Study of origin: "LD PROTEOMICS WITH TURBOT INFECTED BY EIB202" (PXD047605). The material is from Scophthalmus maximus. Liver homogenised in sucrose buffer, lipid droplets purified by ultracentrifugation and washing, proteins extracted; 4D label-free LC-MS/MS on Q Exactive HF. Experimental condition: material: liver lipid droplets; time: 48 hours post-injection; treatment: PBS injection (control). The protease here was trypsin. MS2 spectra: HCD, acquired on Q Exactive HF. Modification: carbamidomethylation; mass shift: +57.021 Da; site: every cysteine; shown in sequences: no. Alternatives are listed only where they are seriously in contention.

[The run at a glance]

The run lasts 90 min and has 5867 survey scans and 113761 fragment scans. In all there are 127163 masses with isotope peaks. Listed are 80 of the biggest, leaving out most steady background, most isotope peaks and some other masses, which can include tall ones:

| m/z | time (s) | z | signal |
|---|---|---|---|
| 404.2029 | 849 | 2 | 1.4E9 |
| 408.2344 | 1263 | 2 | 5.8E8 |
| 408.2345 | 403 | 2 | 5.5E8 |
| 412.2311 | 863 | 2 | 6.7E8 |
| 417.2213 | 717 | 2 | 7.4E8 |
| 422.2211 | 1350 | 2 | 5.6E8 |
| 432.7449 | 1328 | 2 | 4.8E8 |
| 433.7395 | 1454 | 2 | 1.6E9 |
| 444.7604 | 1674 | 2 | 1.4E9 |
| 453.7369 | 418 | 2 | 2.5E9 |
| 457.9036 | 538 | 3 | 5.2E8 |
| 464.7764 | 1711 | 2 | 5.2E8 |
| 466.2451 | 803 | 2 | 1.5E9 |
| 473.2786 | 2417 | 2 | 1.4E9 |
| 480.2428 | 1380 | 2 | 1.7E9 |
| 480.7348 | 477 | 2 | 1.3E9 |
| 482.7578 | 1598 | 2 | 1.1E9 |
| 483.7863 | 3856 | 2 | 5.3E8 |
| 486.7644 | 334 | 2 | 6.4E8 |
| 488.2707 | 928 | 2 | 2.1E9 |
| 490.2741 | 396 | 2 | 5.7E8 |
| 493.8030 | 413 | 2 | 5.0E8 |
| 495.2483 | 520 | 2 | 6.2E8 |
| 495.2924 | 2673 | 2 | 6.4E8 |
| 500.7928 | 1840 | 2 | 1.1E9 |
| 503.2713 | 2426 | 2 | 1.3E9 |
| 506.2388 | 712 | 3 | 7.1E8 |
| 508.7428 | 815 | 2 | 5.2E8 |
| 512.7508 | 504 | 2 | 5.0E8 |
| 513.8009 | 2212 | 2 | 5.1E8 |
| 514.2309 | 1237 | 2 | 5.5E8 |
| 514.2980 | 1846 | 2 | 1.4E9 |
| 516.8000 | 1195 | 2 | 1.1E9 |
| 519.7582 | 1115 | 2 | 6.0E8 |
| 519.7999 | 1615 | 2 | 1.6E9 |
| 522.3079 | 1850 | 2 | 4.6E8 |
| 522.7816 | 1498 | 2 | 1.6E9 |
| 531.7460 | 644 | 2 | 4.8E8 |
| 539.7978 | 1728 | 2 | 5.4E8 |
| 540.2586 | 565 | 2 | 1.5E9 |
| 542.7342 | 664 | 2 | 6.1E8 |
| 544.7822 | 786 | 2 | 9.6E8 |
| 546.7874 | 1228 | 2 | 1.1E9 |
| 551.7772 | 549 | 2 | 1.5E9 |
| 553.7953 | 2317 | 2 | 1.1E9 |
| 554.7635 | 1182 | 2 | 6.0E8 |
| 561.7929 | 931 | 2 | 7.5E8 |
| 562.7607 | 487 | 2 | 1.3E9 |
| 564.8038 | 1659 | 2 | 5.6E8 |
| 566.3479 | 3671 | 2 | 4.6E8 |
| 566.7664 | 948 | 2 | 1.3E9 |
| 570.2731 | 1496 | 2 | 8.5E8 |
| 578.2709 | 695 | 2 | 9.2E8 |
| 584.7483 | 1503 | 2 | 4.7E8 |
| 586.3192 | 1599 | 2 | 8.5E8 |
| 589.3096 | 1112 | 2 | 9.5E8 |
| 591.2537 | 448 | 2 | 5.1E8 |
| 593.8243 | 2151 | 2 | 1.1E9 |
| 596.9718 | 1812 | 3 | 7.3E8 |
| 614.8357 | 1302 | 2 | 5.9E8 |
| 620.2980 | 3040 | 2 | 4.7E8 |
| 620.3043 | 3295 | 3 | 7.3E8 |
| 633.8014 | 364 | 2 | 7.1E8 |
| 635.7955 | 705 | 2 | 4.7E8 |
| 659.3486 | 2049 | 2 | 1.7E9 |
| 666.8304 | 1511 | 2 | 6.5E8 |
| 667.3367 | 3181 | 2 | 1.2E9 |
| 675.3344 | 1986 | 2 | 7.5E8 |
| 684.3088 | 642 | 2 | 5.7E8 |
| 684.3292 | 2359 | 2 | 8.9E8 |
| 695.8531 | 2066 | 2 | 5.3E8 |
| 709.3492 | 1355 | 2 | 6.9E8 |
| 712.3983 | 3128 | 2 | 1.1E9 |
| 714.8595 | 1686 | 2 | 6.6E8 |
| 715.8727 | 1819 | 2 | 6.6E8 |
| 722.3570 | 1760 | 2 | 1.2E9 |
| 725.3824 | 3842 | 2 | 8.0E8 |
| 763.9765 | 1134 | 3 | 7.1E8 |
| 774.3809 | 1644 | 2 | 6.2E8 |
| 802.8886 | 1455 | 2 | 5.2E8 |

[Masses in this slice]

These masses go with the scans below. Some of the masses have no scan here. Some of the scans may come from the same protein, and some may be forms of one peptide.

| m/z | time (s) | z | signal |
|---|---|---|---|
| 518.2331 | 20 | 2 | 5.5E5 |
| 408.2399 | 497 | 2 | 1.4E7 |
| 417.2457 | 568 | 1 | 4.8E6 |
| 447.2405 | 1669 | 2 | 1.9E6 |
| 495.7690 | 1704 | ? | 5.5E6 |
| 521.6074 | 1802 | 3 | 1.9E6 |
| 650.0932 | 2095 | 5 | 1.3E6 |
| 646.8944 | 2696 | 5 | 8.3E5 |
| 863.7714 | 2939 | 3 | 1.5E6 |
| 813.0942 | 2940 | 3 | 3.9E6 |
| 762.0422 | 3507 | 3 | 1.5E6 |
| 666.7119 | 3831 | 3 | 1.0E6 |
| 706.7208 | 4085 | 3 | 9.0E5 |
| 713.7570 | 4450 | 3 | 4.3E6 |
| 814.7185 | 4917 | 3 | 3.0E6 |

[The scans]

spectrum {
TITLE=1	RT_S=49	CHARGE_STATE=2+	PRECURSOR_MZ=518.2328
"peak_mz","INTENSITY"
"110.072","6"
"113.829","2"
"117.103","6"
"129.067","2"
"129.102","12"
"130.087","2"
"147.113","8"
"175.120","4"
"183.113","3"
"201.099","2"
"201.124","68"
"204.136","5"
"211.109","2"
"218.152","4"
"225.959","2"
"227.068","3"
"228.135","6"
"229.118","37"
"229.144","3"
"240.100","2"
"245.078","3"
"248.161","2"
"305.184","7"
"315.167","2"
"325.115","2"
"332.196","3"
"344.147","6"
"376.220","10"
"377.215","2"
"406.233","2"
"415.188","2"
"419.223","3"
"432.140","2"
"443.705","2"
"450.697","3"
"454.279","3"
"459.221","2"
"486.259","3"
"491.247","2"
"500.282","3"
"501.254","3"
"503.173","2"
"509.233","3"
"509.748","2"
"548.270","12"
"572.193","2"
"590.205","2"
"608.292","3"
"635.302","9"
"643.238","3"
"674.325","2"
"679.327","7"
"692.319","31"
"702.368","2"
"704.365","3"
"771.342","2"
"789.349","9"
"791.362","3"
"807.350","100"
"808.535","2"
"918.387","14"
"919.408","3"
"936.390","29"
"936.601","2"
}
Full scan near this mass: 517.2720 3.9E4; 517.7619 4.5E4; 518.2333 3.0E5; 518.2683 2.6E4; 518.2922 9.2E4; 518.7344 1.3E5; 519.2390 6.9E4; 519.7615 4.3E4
Plausible peptides:
#1 VEDGSGDASAK (almost certain)
Protein: H/ACA ribonucleoprotein complex subunit DKC1 (dkc1, A0A8D2ZLJ9)
Peak identities: y1 +K at 147.11, y2 +A at 218.15, y3 +S at 305.18, y4 +A at 376.22, y5 +D at 491.25, y6 +G at 548.27, y7 +S at 635.30, y8 +G at 692.32, y9 +D at 807.35, y10 +E at 936.39, b2 +VE at 229.12, b3 +D at 344.15, y1-18 at 129.10, y1-17 at 130.09, y9-18 at 789.35, y10-18 at 918.39, b2-18 at 211.11, a2 at 201.12, precursor-18^2 at 509.23, int. ED-18 at 227.07, int. ED at 245.08

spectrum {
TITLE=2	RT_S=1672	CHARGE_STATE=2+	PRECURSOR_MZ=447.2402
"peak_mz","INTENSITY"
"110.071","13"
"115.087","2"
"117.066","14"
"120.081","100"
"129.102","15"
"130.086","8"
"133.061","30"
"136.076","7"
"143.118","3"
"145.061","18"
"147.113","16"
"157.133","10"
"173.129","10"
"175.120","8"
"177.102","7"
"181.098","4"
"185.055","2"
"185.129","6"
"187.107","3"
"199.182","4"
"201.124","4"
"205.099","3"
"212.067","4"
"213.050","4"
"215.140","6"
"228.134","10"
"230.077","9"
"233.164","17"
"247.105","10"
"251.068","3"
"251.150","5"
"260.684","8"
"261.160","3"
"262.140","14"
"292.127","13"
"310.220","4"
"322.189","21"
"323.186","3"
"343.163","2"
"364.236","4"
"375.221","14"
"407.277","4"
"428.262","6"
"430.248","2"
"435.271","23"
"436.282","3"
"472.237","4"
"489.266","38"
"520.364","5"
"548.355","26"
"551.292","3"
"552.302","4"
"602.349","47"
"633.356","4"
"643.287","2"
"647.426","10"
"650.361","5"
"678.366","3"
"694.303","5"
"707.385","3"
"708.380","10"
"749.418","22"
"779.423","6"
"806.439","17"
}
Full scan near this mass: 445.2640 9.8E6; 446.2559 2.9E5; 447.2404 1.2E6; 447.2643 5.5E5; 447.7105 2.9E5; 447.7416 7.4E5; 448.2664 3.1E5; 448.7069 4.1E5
Plausible peptides:
#1 SGFINLDK (almost certain)
Protein: H/ACA ribonucleoprotein complex subunit DKC1 (dkc1, A0A8D2ZLJ9)
Peak identities: y1 +K at 147.11, y2 +D at 262.14, y3 +L at 375.22, y4 +N at 489.27, y5 +I at 602.35, y6 +F at 749.42, y7 +G at 806.44, b2 +SG at 145.06, b3 +F at 292.13, y1-18 at 129.10, y1-17 at 130.09, y4-17 at 472.24, a2 at 117.07, int. GF-28 at 177.10, int. GF at 205.10, int. IN at 228.13, int. FI-28 at 233.16, int. FI at 261.16, int. NLD at 343.16, immonium F at 120.08

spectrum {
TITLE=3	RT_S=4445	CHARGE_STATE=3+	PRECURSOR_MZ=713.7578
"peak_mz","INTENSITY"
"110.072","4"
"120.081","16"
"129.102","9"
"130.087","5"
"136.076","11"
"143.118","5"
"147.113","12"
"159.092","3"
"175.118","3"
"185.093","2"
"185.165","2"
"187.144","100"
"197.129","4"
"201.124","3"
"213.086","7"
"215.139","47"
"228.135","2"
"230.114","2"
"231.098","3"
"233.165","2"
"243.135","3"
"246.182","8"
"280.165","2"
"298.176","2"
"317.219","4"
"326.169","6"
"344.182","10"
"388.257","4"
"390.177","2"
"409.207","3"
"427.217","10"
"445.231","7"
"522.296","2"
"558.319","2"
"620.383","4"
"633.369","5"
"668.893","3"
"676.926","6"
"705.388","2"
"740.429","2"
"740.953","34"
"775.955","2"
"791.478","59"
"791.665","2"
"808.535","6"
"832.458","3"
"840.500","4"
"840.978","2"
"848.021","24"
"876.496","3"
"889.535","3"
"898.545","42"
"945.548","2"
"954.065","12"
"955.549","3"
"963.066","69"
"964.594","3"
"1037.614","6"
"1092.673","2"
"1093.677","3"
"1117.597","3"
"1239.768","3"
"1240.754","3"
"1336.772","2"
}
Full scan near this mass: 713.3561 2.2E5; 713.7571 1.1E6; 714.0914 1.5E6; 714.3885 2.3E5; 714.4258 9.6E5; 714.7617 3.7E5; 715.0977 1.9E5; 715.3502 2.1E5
Plausible peptides:
#1 TLETLTGALFQRPPLIAAVK (almost certain)
Protein: H/ACA ribonucleoprotein complex subunit DKC1 (dkc1, A0A8D2ZLJ9)
Peak identities: y1 +K at 147.11, y2 +V at 246.18, y3 +A at 317.22, y4 +A at 388.26, y8 at 808.54, y11 +FQR at 1239.77, y11^2 at 620.38, y12^2 +L at 676.93, y14^2 +GA at 740.95, y15^2 +T at 791.48, y16^2 +L at 848.02, y17^2 +T at 898.55, y18^2 +E at 963.07, b2 +TL at 215.14, b3 +E at 344.18, b4 +T at 445.23, b5 +L at 558.32, y1-18 at 129.10, y1-17 at 130.09, y17-18^2 at 889.54, y18-18^2 at 954.07, b2-18 at 197.13, b3-18 at 326.17, b4-18 at 427.22, a2 at 187.14, int. ET-18 at 213.09, int. TGA at 230.11, int. ET at 231.10, int. LE at 243.14, immonium F at 120.08

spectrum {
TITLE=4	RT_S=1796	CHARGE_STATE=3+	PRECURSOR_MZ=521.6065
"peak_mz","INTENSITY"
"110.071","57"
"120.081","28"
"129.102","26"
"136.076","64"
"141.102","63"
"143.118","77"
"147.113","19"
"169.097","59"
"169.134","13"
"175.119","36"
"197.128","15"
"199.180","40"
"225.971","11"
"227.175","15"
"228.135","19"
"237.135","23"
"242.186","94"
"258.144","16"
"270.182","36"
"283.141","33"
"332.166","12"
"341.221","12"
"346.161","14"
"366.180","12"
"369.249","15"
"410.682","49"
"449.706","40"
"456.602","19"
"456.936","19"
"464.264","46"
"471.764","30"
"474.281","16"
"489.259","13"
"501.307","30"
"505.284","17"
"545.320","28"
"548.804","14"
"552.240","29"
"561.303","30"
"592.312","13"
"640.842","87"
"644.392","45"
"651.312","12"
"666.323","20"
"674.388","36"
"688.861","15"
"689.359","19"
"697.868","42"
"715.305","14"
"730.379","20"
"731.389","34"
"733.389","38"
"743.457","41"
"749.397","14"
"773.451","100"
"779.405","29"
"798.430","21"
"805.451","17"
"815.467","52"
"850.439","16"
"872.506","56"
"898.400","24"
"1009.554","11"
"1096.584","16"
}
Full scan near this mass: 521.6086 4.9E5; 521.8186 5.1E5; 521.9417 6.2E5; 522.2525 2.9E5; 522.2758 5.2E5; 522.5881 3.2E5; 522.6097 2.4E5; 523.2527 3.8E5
Plausible peptides:
#1 PANPSSHEVVAWIR (almost certain)
Protein: H/ACA ribonucleoprotein complex subunit DKC1 (dkc1, A0A8D2ZLJ9)
Peak identities: y1 +R at 175.12, y3 +WI at 474.28, y4 +A at 545.32, y5 +V at 644.39, y6 +V at 743.46, y7 +E at 872.51, y8 +H at 1009.55, y8^2 at 505.28, y9 +S at 1096.58, y9^2 at 548.80, y10^2 +S at 592.31, y11^2 +P at 640.84, y12^2 +N at 697.87, y13^2 +A at 733.39, y13^3 at 489.26, b2 +PA at 169.10, b3 +N at 283.14, b7^2 at 346.16, b8^2 +E at 410.68, y12-18^2 at 688.86, y12-17^2 at 689.36, a2 at 141.10, int. VVA at 270.18, int. HEV at 366.18, immonium H at 110.07

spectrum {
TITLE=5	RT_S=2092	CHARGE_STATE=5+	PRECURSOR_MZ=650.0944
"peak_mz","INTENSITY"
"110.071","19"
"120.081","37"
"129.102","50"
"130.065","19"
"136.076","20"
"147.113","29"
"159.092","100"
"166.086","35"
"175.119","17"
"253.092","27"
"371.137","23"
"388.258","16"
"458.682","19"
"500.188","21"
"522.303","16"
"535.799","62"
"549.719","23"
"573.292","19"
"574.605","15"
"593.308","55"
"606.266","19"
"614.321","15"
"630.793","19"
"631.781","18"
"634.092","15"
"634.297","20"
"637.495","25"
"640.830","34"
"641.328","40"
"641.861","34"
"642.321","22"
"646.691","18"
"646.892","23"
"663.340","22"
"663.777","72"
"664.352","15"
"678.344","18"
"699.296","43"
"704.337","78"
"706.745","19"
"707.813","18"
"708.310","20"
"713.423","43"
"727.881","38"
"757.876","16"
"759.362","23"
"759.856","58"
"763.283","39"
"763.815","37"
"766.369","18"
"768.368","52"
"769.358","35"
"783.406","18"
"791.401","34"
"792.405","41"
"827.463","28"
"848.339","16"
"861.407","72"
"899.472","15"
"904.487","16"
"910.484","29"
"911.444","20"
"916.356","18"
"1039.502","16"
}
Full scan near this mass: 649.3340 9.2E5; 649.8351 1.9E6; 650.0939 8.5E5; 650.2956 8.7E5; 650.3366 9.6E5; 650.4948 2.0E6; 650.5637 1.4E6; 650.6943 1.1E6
Plausible peptides:
#1 DHM[+15.9949]VTM[+15.9949]HDVLDAQWQFDHNKDEAYLR (almost certain)
Protein: H/ACA ribonucleoprotein complex subunit DKC1 (dkc1, A0A8D2ZLJ9)
Peak identities: y1 +R at 175.12, y4 +AYL at 522.30, y6 +DE at 766.37, y9^2 +HNK at 573.29, y10^2 +D at 630.79, y11^2 +F at 704.34, y12^2 +Q at 768.37, y13^2 +W at 861.41, y13^3 at 574.61, b2 +DH at 253.09, b8^2 at 500.19, b9^2 +V at 549.72, b10^2 +L at 606.27, b11^2 +D at 663.78, b12^2 +A at 699.30, y12-18^2 at 759.36, y12-17^2 at 759.86, precursor-17^5 at 646.69, immonium H at 110.07, immonium F at 120.08, immonium Y at 136.08, immonium W at 159.09, precursor-17^5 M+1 at 646.89

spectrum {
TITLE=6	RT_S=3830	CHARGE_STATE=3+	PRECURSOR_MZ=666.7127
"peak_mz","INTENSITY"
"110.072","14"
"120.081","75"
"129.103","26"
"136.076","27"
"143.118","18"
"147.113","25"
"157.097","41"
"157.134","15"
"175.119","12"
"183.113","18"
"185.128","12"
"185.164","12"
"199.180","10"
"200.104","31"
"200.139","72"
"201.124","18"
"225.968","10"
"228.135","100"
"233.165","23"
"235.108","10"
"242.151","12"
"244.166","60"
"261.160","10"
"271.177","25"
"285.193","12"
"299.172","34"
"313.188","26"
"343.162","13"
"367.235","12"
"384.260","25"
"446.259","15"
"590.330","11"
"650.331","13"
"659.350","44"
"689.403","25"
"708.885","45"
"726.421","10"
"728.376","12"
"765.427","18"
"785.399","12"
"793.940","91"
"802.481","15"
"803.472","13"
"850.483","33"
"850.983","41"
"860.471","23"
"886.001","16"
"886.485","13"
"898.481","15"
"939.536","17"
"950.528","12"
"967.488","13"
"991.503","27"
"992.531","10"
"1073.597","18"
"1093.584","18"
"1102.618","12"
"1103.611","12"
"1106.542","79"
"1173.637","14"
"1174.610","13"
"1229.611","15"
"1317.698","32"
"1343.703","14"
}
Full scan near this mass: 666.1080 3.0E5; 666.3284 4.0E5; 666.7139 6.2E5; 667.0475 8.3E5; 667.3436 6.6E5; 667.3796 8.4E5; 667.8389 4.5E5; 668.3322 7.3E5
Plausible peptides:
#1 VGAALGLVGSAYHIVAFQPK (almost certain)
Protein: NADH dehydrogenase [ubiquinone] 1 alpha subcomplex subunit 11 (SMAX5B_000952, A0A2U9C7H3)
Peak identities: y1 +K at 147.11, y2 +P at 244.17, y5 +AFQ at 590.33, y6 +V at 689.40, y7 +I at 802.48, y8 +H at 939.54, y9 +Y at 1102.62, y10 +A at 1173.64, y12 +GS at 1317.70, y12^2 at 659.35, y13^2 +V at 708.89, y14^2 +L at 765.43, y15^2 +G at 793.94, y16^2 +L at 850.48, y17^2 +A at 886.00, b2 +VG at 157.10, b3 +A at 228.14, b4 +A at 299.17, a2 at 129.10, a3 at 200.14, a4 at 271.18, int. AL-28 at 157.13, int. AL at 185.13, int. GAA at 200.10, int. AY at 235.11, int. ALG at 242.15, int. GAAL at 313.19, immonium H at 110.07, immonium F at 120.08, immonium Y at 136.08, y16^2 M+1 at 850.98, y9 M+1 at 1103.61
Probably co-isolated: NLDMDSIVAEVK/2 at m/z 667.33, with b3 at 343.16, y4 at 446.26, y8 at 860.47, y10 at 1106.54

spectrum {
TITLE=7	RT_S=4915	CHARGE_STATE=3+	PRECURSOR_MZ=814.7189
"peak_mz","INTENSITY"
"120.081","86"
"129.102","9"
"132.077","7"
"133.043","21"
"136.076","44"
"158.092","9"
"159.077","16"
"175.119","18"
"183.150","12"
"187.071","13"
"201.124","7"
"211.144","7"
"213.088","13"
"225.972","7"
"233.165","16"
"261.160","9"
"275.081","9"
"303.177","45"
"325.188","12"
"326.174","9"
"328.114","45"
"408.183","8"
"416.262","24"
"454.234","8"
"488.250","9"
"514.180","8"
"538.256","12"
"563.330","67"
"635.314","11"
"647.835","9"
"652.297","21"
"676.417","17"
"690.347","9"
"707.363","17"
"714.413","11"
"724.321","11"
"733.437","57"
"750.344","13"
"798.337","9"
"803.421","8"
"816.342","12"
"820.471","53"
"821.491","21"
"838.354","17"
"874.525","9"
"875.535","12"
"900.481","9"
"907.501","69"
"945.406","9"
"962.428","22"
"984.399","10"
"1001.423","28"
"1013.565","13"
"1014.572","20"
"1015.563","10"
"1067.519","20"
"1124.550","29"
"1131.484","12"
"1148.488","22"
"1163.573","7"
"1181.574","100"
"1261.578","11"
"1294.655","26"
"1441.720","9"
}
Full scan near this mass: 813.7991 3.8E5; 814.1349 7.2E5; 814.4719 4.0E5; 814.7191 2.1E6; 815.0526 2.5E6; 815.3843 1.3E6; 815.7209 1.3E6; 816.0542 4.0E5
Plausible peptides:
#1 DAPDDPLNYFIGGCSSGIFIGAR (almost certain)
Protein: NADH dehydrogenase [ubiquinone] 1 alpha subcomplex subunit 11 (SMAX5B_000952, A0A2U9C7H3)
Peak identities: y1 +R at 175.12, y3 +GA at 303.18, y4 +I at 416.26, y5 +F at 563.33, y6 +I at 676.42, y7 +G at 733.44, y8 +S at 820.47, y9 +S at 907.50, y10 +C at 1067.52, y11 +G at 1124.55, y12 +G at 1181.57, y13 +I at 1294.66, y13^2 at 647.84, y14 +F at 1441.72, b2 +DA at 187.07, b5 +PDD at 514.18, b7 +PL at 724.32, b8 +N at 838.35, b9 +Y at 1001.42, b10 +F at 1148.49, b11 +I at 1261.58, y1-17 at 158.09, y12-18 at 1163.57, b9-17 at 984.40, a2 at 159.08, int. PL-28 at 183.15, int. PL at 211.14, int. PD at 213.09, int. FI-28 at 233.17, int. FI at 261.16, int. GGC at 275.08, int. PLN at 325.19, int. DPL at 326.17, int. PDD at 328.11, int. PLNY at 488.25, int. PDDPLN at 652.30, immonium F at 120.08, immonium C(cam) at 133.04, immonium Y at 136.08

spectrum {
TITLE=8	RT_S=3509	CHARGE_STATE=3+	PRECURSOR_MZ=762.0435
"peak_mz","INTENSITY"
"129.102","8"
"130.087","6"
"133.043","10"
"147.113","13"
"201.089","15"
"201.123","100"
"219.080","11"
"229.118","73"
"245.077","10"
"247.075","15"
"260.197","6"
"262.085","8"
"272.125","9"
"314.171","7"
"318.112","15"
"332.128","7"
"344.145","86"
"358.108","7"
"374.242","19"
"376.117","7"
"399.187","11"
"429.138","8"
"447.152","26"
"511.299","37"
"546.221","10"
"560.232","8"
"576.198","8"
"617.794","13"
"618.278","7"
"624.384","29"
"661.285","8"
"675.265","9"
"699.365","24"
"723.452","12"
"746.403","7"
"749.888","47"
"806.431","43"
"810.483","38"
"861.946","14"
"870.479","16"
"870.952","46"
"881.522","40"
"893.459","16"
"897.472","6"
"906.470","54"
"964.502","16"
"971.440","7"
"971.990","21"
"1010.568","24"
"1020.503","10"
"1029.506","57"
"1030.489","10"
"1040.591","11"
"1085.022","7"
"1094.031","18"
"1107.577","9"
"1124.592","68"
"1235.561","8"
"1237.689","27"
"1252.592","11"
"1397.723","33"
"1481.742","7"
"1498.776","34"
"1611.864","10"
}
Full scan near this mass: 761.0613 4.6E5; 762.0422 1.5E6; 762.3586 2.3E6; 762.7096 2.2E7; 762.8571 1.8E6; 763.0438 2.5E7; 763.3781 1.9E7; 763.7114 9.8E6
Plausible peptides:
#1 THSPM[+15.9949]TGTAACLGLGTVAFFTK (about even)
Protein: NADH dehydrogenase [ubiquinone] 1 alpha subcomplex subunit 11 (SMAX5B_000952, A0A2U9C7H3), if the peptide is right
Peak identities: y1 +K at 147.11, y8 at 870.48, y10 +GL at 1040.59, b10 at 971.44, y1-18 at 129.10, y1-17 at 130.09, immonium C(cam) at 133.04
Probably co-isolated: VEDMAELTCLNEASVLHNLK/3 at m/z 762.71, with b2 at 229.12, y2 at 260.20, b3 at 344.15, y3 at 374.24, y4 at 511.30, b5 at 546.22, y5 at 624.38, b6 at 675.27, y6 at 723.45, y7 at 810.48, y8 at 881.52, y9 at 1010.57, y11 at 1237.69, y12 at 1397.72, y13 at 1498.78

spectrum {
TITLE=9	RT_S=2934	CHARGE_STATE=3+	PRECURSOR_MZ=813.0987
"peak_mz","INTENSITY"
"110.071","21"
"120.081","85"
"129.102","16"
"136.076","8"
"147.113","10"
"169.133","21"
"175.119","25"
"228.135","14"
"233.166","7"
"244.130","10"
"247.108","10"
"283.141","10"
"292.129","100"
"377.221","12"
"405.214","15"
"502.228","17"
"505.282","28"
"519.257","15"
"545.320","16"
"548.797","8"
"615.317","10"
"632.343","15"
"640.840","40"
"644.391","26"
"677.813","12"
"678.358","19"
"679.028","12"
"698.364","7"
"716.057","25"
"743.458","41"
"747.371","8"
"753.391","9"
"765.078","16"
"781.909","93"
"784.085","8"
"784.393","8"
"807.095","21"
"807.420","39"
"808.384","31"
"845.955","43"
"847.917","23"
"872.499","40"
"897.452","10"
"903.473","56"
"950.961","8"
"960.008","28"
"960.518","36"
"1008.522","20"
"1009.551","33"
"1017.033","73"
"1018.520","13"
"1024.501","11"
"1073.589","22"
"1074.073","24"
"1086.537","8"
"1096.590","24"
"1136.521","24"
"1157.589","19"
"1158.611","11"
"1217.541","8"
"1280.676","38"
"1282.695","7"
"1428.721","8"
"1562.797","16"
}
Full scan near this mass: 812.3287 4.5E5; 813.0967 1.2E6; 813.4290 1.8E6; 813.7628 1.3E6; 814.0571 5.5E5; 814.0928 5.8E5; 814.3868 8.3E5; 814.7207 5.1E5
Against scan 4, the neutral mass is about 874.48 Da heavier. The peaks in common include that scan's y5, y6, y7, y8, y8^2, y9, y9^2 and y11^2. Shifted by that mass, divided by the ion's charge: that scan's b8^2 to 847.92 (b16^2 here).
Plausible peptides:
#1 SGFINLDKPANPSSHEVVAWIR (highly likely)
Protein: H/ACA ribonucleoprotein complex subunit DKC1 (dkc1, A0A8D2ZLJ9)
Peak identities: y1 +R at 175.12, y4 +AWI at 545.32, y5 +V at 644.39, y6 +V at 743.46, y7 +E at 872.50, y8 +H at 1009.55, y8^2 at 505.28, y9 +S at 1096.59, y9^2 at 548.80, y11 +PS at 1280.68, y11^2 at 640.84, y14 +PAN at 1562.80, y14^2 at 781.91, y15^2 +K at 845.96, y16^2 +D at 903.47, y17^2 +L at 960.01, y18^2 +N at 1017.03, y19^2 +I at 1073.59, y19^3 at 716.06, y20^3 +F at 765.08, y21^3 +G at 784.09, b3 +SGF at 292.13, b4 +I at 405.21, b5 +N at 519.26, b6 +L at 632.34, b7 +D at 747.37, b11 at 1157.59, b14 +PSS at 1428.72, b16^2 +HE at 847.92, b17^2 +V at 897.45, y18-17^2 at 1008.52, b5-17 at 502.23, b6-17 at 615.32, a4 at 377.22, precursor-18^3 at 807.10, precursor-17^3 at 807.42, int. IN at 228.14, int. DK at 244.13, int. PAN at 283.14, immonium H at 110.07, immonium F at 120.08, y17^2 M+1 at 960.52

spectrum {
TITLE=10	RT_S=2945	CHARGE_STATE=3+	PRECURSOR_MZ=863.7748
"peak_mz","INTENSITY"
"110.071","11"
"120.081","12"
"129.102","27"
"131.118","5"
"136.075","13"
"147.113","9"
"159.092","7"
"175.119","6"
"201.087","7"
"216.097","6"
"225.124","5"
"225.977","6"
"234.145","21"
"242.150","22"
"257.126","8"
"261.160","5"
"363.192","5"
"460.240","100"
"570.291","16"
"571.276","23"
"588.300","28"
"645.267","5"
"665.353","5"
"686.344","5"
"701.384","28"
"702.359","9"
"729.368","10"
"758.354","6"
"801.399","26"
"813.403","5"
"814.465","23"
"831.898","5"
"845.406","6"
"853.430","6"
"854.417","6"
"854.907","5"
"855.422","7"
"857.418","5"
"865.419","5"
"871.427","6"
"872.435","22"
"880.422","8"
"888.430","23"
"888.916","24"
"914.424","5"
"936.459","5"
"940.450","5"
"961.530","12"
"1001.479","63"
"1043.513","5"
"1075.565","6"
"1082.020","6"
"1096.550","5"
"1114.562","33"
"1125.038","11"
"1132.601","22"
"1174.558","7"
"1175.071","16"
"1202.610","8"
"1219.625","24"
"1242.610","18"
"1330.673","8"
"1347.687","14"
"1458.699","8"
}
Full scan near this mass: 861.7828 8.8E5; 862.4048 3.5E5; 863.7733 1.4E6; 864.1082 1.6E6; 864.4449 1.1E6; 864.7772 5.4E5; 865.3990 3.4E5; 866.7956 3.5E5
Plausible peptides:
#1 KISEDEVAEIQQSGNFLIQPESK (almost certain)
Protein: H/ACA ribonucleoprotein complex subunit DKC1 (dkc1, A0A8D2ZLJ9)
Peak identities: y1 +K at 147.11, y2 +S at 234.15, y3 +E at 363.19, y4 +P at 460.24, y5 +Q at 588.30, y6 +I at 701.38, y7 +L at 814.47, y8 +F at 961.53, y9 +N at 1075.57, y10 +G at 1132.60, y11 +S at 1219.63, y12 +Q at 1347.69, y21^2 at 1174.56, b7 at 801.40, b8 +A at 872.44, b9 +E at 1001.48, b10 +I at 1114.56, b11 +Q at 1242.61, b13^2 +QS at 729.37, b16^2 +GNF at 888.43, y1-18 at 129.10, y5-18 at 570.29, y5-17 at 571.28, y11-17 at 1202.61, y12-17 at 1330.67, y12-18^2 at 665.35, b8-18 at 854.42, b10-18 at 1096.55, b17-17^2 at 936.46, int. AE at 201.09, int. QS at 216.10, int. IQ at 242.15, int. QQ at 257.13, int. FL at 261.16, immonium F at 120.08, b8-18 M+1 at 855.42

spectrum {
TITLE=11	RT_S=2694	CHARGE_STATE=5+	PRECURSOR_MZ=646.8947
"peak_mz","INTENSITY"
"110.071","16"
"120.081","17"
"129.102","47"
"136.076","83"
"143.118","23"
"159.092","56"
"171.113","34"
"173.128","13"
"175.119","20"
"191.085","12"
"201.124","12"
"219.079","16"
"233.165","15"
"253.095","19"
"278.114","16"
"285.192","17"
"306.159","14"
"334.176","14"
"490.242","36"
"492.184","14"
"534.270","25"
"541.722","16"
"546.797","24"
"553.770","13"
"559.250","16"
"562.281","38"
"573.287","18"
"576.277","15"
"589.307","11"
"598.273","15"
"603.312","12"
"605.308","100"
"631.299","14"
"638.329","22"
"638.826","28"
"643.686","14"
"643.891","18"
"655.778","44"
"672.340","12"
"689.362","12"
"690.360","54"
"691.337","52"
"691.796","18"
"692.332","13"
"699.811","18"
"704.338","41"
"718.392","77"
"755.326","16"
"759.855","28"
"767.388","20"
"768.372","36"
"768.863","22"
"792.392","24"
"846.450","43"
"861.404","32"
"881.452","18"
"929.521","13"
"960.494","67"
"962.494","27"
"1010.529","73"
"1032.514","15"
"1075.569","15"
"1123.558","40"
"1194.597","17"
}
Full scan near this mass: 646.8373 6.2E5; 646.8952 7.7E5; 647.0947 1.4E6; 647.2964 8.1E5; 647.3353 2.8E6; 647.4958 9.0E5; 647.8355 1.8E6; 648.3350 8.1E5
Against scan 5, this peptide measures about 16.00 Da lighter. The peaks in common include that scan's b2, y1, y9^2, y11^2, y12^2 and y13^2. Moved by the same mass, divided by the ion's charge: that scan's b8^2 to 492.18, b9^2 to 541.72, b10^2 to 598.27, b11^2 to 655.78.
Plausible peptides:
#1 DHM[+15.9949]VTMHDVLDAQWQFDHNKDEAYLR (about even)
#2 DHMVTM[+15.9949]HDVLDAQWQFDHNKDEAYLR (about even)
These differ only in where the modification sits.
Protein: H/ACA ribonucleoprotein complex subunit DKC1 (dkc1, A0A8D2ZLJ9)
Peak identities for the leading candidate: y1 +R at 175.12, y9^2 at 573.29, y11^2 +FD at 704.34, y12^2 +Q at 768.37, y13^2 +W at 861.40, b2 +DH at 253.10, b8^2 at 492.18, b9^2 +V at 541.72, b10^2 +L at 598.27, b11^2 +D at 655.78, b13^2 +AQ at 755.33, y12-17^2 at 759.86, immonium H at 110.07, immonium F at 120.08, immonium Y at 136.08, immonium W at 159.09
Probably co-isolated: VAYNQIADIMR/2 at m/z 647.34, with b2 at 171.11, y2 at 306.16, b3 at 334.18, y4 at 534.27, b5 at 576.28, y5 at 605.31, b6 at 689.36, y6 at 718.39, y7 at 846.45, y8 at 960.49, y9 at 1123.56, y10 at 1194.60

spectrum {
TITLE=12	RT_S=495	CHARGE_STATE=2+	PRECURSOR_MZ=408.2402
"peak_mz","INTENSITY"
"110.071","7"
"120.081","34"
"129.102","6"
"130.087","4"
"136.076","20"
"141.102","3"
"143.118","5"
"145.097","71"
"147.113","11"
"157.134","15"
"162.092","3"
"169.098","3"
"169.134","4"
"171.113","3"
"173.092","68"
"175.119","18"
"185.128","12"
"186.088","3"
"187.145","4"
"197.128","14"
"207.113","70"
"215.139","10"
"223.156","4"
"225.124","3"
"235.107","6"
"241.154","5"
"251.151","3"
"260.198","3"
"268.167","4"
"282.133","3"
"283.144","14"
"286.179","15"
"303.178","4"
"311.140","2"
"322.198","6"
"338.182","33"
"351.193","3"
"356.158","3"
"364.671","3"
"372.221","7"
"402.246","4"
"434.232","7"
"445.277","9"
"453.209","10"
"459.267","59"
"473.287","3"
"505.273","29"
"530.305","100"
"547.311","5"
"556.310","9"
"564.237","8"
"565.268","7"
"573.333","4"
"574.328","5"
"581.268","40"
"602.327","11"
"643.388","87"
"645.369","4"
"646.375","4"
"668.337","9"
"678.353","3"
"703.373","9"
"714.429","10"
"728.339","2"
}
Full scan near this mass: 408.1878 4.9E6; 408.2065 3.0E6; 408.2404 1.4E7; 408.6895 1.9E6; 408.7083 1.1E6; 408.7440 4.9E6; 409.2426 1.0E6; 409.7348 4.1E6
Plausible peptides:
#1 TALAGVQR (almost certain)
Protein: NADH dehydrogenase [ubiquinone] 1 alpha subcomplex subunit 11 (SMAX5B_000952, A0A2U9C7H3)
Peak identities: y1 +R at 175.12, y2 +Q at 303.18, y3 +V at 402.25, y4 +G at 459.27, y5 +A at 530.31, y6 +L at 643.39, y6^2 at 322.20, y7 +A at 714.43, b2 +TA at 173.09, b3 +L at 286.18, b3-18 at 268.17, a2 at 145.10, int. AL-28 at 157.13, int. AL at 185.13

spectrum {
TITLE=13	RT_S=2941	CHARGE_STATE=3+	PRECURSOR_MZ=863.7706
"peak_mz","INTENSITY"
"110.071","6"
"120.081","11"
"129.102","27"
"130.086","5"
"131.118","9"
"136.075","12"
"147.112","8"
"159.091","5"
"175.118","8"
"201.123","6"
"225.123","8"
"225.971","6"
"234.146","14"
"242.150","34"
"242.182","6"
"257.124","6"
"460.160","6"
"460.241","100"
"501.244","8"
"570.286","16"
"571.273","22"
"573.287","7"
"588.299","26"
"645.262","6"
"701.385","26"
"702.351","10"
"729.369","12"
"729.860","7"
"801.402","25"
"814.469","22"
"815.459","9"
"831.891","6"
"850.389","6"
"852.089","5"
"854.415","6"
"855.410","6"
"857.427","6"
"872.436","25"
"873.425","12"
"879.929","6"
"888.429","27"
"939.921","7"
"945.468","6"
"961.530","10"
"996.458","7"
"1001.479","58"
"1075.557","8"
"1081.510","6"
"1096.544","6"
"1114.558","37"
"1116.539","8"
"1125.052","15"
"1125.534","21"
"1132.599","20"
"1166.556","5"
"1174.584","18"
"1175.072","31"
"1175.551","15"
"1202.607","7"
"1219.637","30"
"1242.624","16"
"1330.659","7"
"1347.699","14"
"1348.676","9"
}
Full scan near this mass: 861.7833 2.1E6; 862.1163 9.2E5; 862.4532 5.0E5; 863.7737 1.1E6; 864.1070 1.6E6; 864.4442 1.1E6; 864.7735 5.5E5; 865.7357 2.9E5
Same precursor as scan 10 and at about the same time. Shared peaks include scan 10's y5, y6, y7, y8, y10, y11, y12 and y21^2.
Plausible peptides:
#1 KISEDEVAEIQQSGNFLIQPESK (almost certain)
Protein: H/ACA ribonucleoprotein complex subunit DKC1 (dkc1, A0A8D2ZLJ9)
Peak identities: y1 +K at 147.11, y2 +S at 234.15, y4 +PE at 460.24, y5 +Q at 588.30, y6 +I at 701.39, y7 +L at 814.47, y8 +F at 961.53, y10 +GN at 1132.60, y11 +S at 1219.64, y12 +Q at 1347.70, y21^2 at 1174.58, b2 +KI at 242.18, b5 +SED at 573.29, b7 +EV at 801.40, b8 +A at 872.44, b9 +E at 1001.48, b9^2 at 501.24, b10 +I at 1114.56, b11 +Q at 1242.62, b13^2 +QS at 729.37, b16^2 +GNF at 888.43, y1-18 at 129.10, y1-17 at 130.09, y5-18 at 570.29, y5-17 at 571.27, y11-17 at 1202.61, y12-17 at 1330.66, y13-17^2 at 729.86, b8-18 at 854.42, b8-17 at 855.41, b10-18 at 1096.54, b16-17^2 at 879.93, int. IS at 201.12, int. IQ at 242.15, int. QQ at 257.12, immonium F at 120.08

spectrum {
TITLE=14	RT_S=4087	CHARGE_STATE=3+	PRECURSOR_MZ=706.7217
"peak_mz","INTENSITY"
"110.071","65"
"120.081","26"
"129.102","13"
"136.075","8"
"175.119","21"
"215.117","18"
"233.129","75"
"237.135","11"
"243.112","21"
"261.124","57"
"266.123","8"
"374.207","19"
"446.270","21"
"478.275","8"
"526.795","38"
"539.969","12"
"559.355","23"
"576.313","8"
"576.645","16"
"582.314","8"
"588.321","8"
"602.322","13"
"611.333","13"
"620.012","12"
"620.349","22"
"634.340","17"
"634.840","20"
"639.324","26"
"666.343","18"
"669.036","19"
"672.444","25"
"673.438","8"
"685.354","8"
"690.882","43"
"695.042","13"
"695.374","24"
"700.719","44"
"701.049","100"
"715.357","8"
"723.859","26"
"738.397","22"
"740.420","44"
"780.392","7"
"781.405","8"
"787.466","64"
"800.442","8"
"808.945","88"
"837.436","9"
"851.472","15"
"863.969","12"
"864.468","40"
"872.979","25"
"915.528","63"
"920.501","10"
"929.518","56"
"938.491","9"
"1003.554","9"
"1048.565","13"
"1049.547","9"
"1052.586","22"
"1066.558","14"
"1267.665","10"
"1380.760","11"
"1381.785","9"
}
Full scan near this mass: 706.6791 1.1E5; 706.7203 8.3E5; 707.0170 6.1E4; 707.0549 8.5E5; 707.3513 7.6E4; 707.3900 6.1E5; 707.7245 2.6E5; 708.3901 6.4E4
Plausible peptides: unassigned

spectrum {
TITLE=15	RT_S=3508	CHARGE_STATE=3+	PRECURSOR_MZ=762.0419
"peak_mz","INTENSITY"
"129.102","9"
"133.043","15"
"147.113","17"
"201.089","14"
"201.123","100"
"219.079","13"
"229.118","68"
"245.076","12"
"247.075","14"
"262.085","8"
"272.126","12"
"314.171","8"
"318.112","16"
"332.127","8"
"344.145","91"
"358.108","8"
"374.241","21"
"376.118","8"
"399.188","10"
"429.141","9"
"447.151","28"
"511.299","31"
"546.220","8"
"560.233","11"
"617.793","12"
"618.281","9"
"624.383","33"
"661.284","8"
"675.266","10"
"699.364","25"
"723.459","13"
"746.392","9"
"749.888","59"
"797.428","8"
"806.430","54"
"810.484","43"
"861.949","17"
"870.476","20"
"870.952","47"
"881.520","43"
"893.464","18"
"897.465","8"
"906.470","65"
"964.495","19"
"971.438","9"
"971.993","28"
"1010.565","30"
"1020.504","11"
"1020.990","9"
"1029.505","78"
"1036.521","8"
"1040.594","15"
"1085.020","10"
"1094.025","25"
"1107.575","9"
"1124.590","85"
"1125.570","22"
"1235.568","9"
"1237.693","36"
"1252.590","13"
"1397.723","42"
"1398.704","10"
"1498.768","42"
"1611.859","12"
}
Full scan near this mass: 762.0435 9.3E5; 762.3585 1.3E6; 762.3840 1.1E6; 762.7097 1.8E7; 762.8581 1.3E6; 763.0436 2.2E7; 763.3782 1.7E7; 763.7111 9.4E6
Plausible peptides:
#1 THSPM[+15.9949]TGTAACLGLGTVAFFTK (about even)
Protein: NADH dehydrogenase [ubiquinone] 1 alpha subcomplex subunit 11 (SMAX5B_000952, A0A2U9C7H3), if the peptide is right
Peak identities: y1 +K at 147.11, y8 at 870.48, y10 +GL at 1040.59, b10 at 971.44, y1-18 at 129.10, immonium C(cam) at 133.04
Probably co-isolated: VEDMAELTCLNEASVLHNLK/3 at m/z 762.71, with b2 at 229.12, b3 at 344.15, y3 at 374.24, y4 at 511.30, b5 at 546.22, y5 at 624.38, b6 at 675.27, y7 at 810.48, y8 at 881.52, y9 at 1010.57, y11 at 1237.69, y12 at 1397.72, y13 at 1498.77, y14 at 1611.86

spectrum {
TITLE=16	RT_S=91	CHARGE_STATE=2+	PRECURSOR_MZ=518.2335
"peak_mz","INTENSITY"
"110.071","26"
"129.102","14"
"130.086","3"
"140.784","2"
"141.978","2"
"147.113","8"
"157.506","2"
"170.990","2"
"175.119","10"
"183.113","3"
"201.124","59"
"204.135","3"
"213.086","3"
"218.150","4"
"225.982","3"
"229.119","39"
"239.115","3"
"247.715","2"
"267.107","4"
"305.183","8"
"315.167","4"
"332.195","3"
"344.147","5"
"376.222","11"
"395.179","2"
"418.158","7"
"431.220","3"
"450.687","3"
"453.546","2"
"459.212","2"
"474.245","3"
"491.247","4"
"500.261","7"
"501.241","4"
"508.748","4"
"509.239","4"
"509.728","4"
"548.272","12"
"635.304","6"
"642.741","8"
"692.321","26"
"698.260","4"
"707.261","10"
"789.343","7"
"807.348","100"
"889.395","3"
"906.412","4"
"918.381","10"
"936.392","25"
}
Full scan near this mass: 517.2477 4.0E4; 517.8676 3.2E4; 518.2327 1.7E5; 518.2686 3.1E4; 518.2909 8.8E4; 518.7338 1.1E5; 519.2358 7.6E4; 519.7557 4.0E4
Same precursor as scan 1. Shared peaks include that scan's y3, y4, y5, y6, y7, y8, y9 and y10.
Plausible peptides:
#1 VEDGSGDASAK (almost certain)
Protein: H/ACA ribonucleoprotein complex subunit DKC1 (dkc1, A0A8D2ZLJ9)
Peak identities: y1 +K at 147.11, y2 +A at 218.15, y3 +S at 305.18, y4 +A at 376.22, y5 +D at 491.25, y6 +G at 548.27, y7 +S at 635.30, y8 +G at 692.32, y9 +D at 807.35, y10 +E at 936.39, b2 +VE at 229.12, b3 +D at 344.15, y1-18 at 129.10, y1-17 at 130.09, y9-18 at 789.34, y10-18 at 918.38, a2 at 201.12

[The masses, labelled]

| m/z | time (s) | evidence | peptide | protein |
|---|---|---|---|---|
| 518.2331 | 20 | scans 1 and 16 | VEDGSGDASAK | dkc1 |
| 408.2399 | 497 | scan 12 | TALAGVQR | NADH dehydrogenase [ubiquinone] 1 alpha subcomplex subunit 11 (A0A2U9C7H3) |
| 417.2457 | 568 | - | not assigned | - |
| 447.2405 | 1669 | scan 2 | SGFINLDK | dkc1 |
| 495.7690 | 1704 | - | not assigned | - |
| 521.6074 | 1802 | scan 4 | PANPSSHEVVAWIR | dkc1 |
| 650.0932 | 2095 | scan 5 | DHM[+15.9949]VTM[+15.9949]HDVLDAQWQFDHNKDEAYLR | dkc1 |
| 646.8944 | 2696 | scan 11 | DHM[+15.9949]VTMHDVLDAQWQFDHNKDEAYLR (site uncertain) | dkc1 |
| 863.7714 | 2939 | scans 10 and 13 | KISEDEVAEIQQSGNFLIQPESK | dkc1 |
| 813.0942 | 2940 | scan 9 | SGFINLDKPANPSSHEVVAWIR | dkc1 |
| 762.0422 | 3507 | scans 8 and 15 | THSPM[+15.9949]TGTAACLGLGTVAFFTK (uncertain) | NADH dehydrogenase [ubiquinone] 1 alpha subcomplex subunit 11 (A0A2U9C7H3), if the peptide is right |
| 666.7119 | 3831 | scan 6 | VGAALGLVGSAYHIVAFQPK | NADH dehydrogenase [ubiquinone] 1 alpha subcomplex subunit 11 (A0A2U9C7H3) |
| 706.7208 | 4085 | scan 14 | not assigned | - |
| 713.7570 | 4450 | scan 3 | TLETLTGALFQRPPLIAAVK | dkc1 |
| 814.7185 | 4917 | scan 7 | DAPDDPLNYFIGGCSSGIFIGAR | NADH dehydrogenase [ubiquinone] 1 alpha subcomplex subunit 11 (A0A2U9C7H3) |

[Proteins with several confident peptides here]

- Scans 1, 2, 3, 4, 5, 9, 10, 11, 13 and 16: 7 peptides of H/ACA ribonucleoprotein complex subunit DKC1 (dkc1, A0A8D2ZLJ9). These scans cover residues 30-52, 98-119, 181-200, 267-292 and 433-443 of its 523 residues.
- Scans 6, 7 and 12: 3 peptides of NADH dehydrogenase [ubiquinone] 1 alpha subcomplex subunit 11 (SMAX5B_000952, A0A2U9C7H3). These scans cover residues 183-210 and 237-259 of its 296 residues. Scans 8 and 15 may belong here too.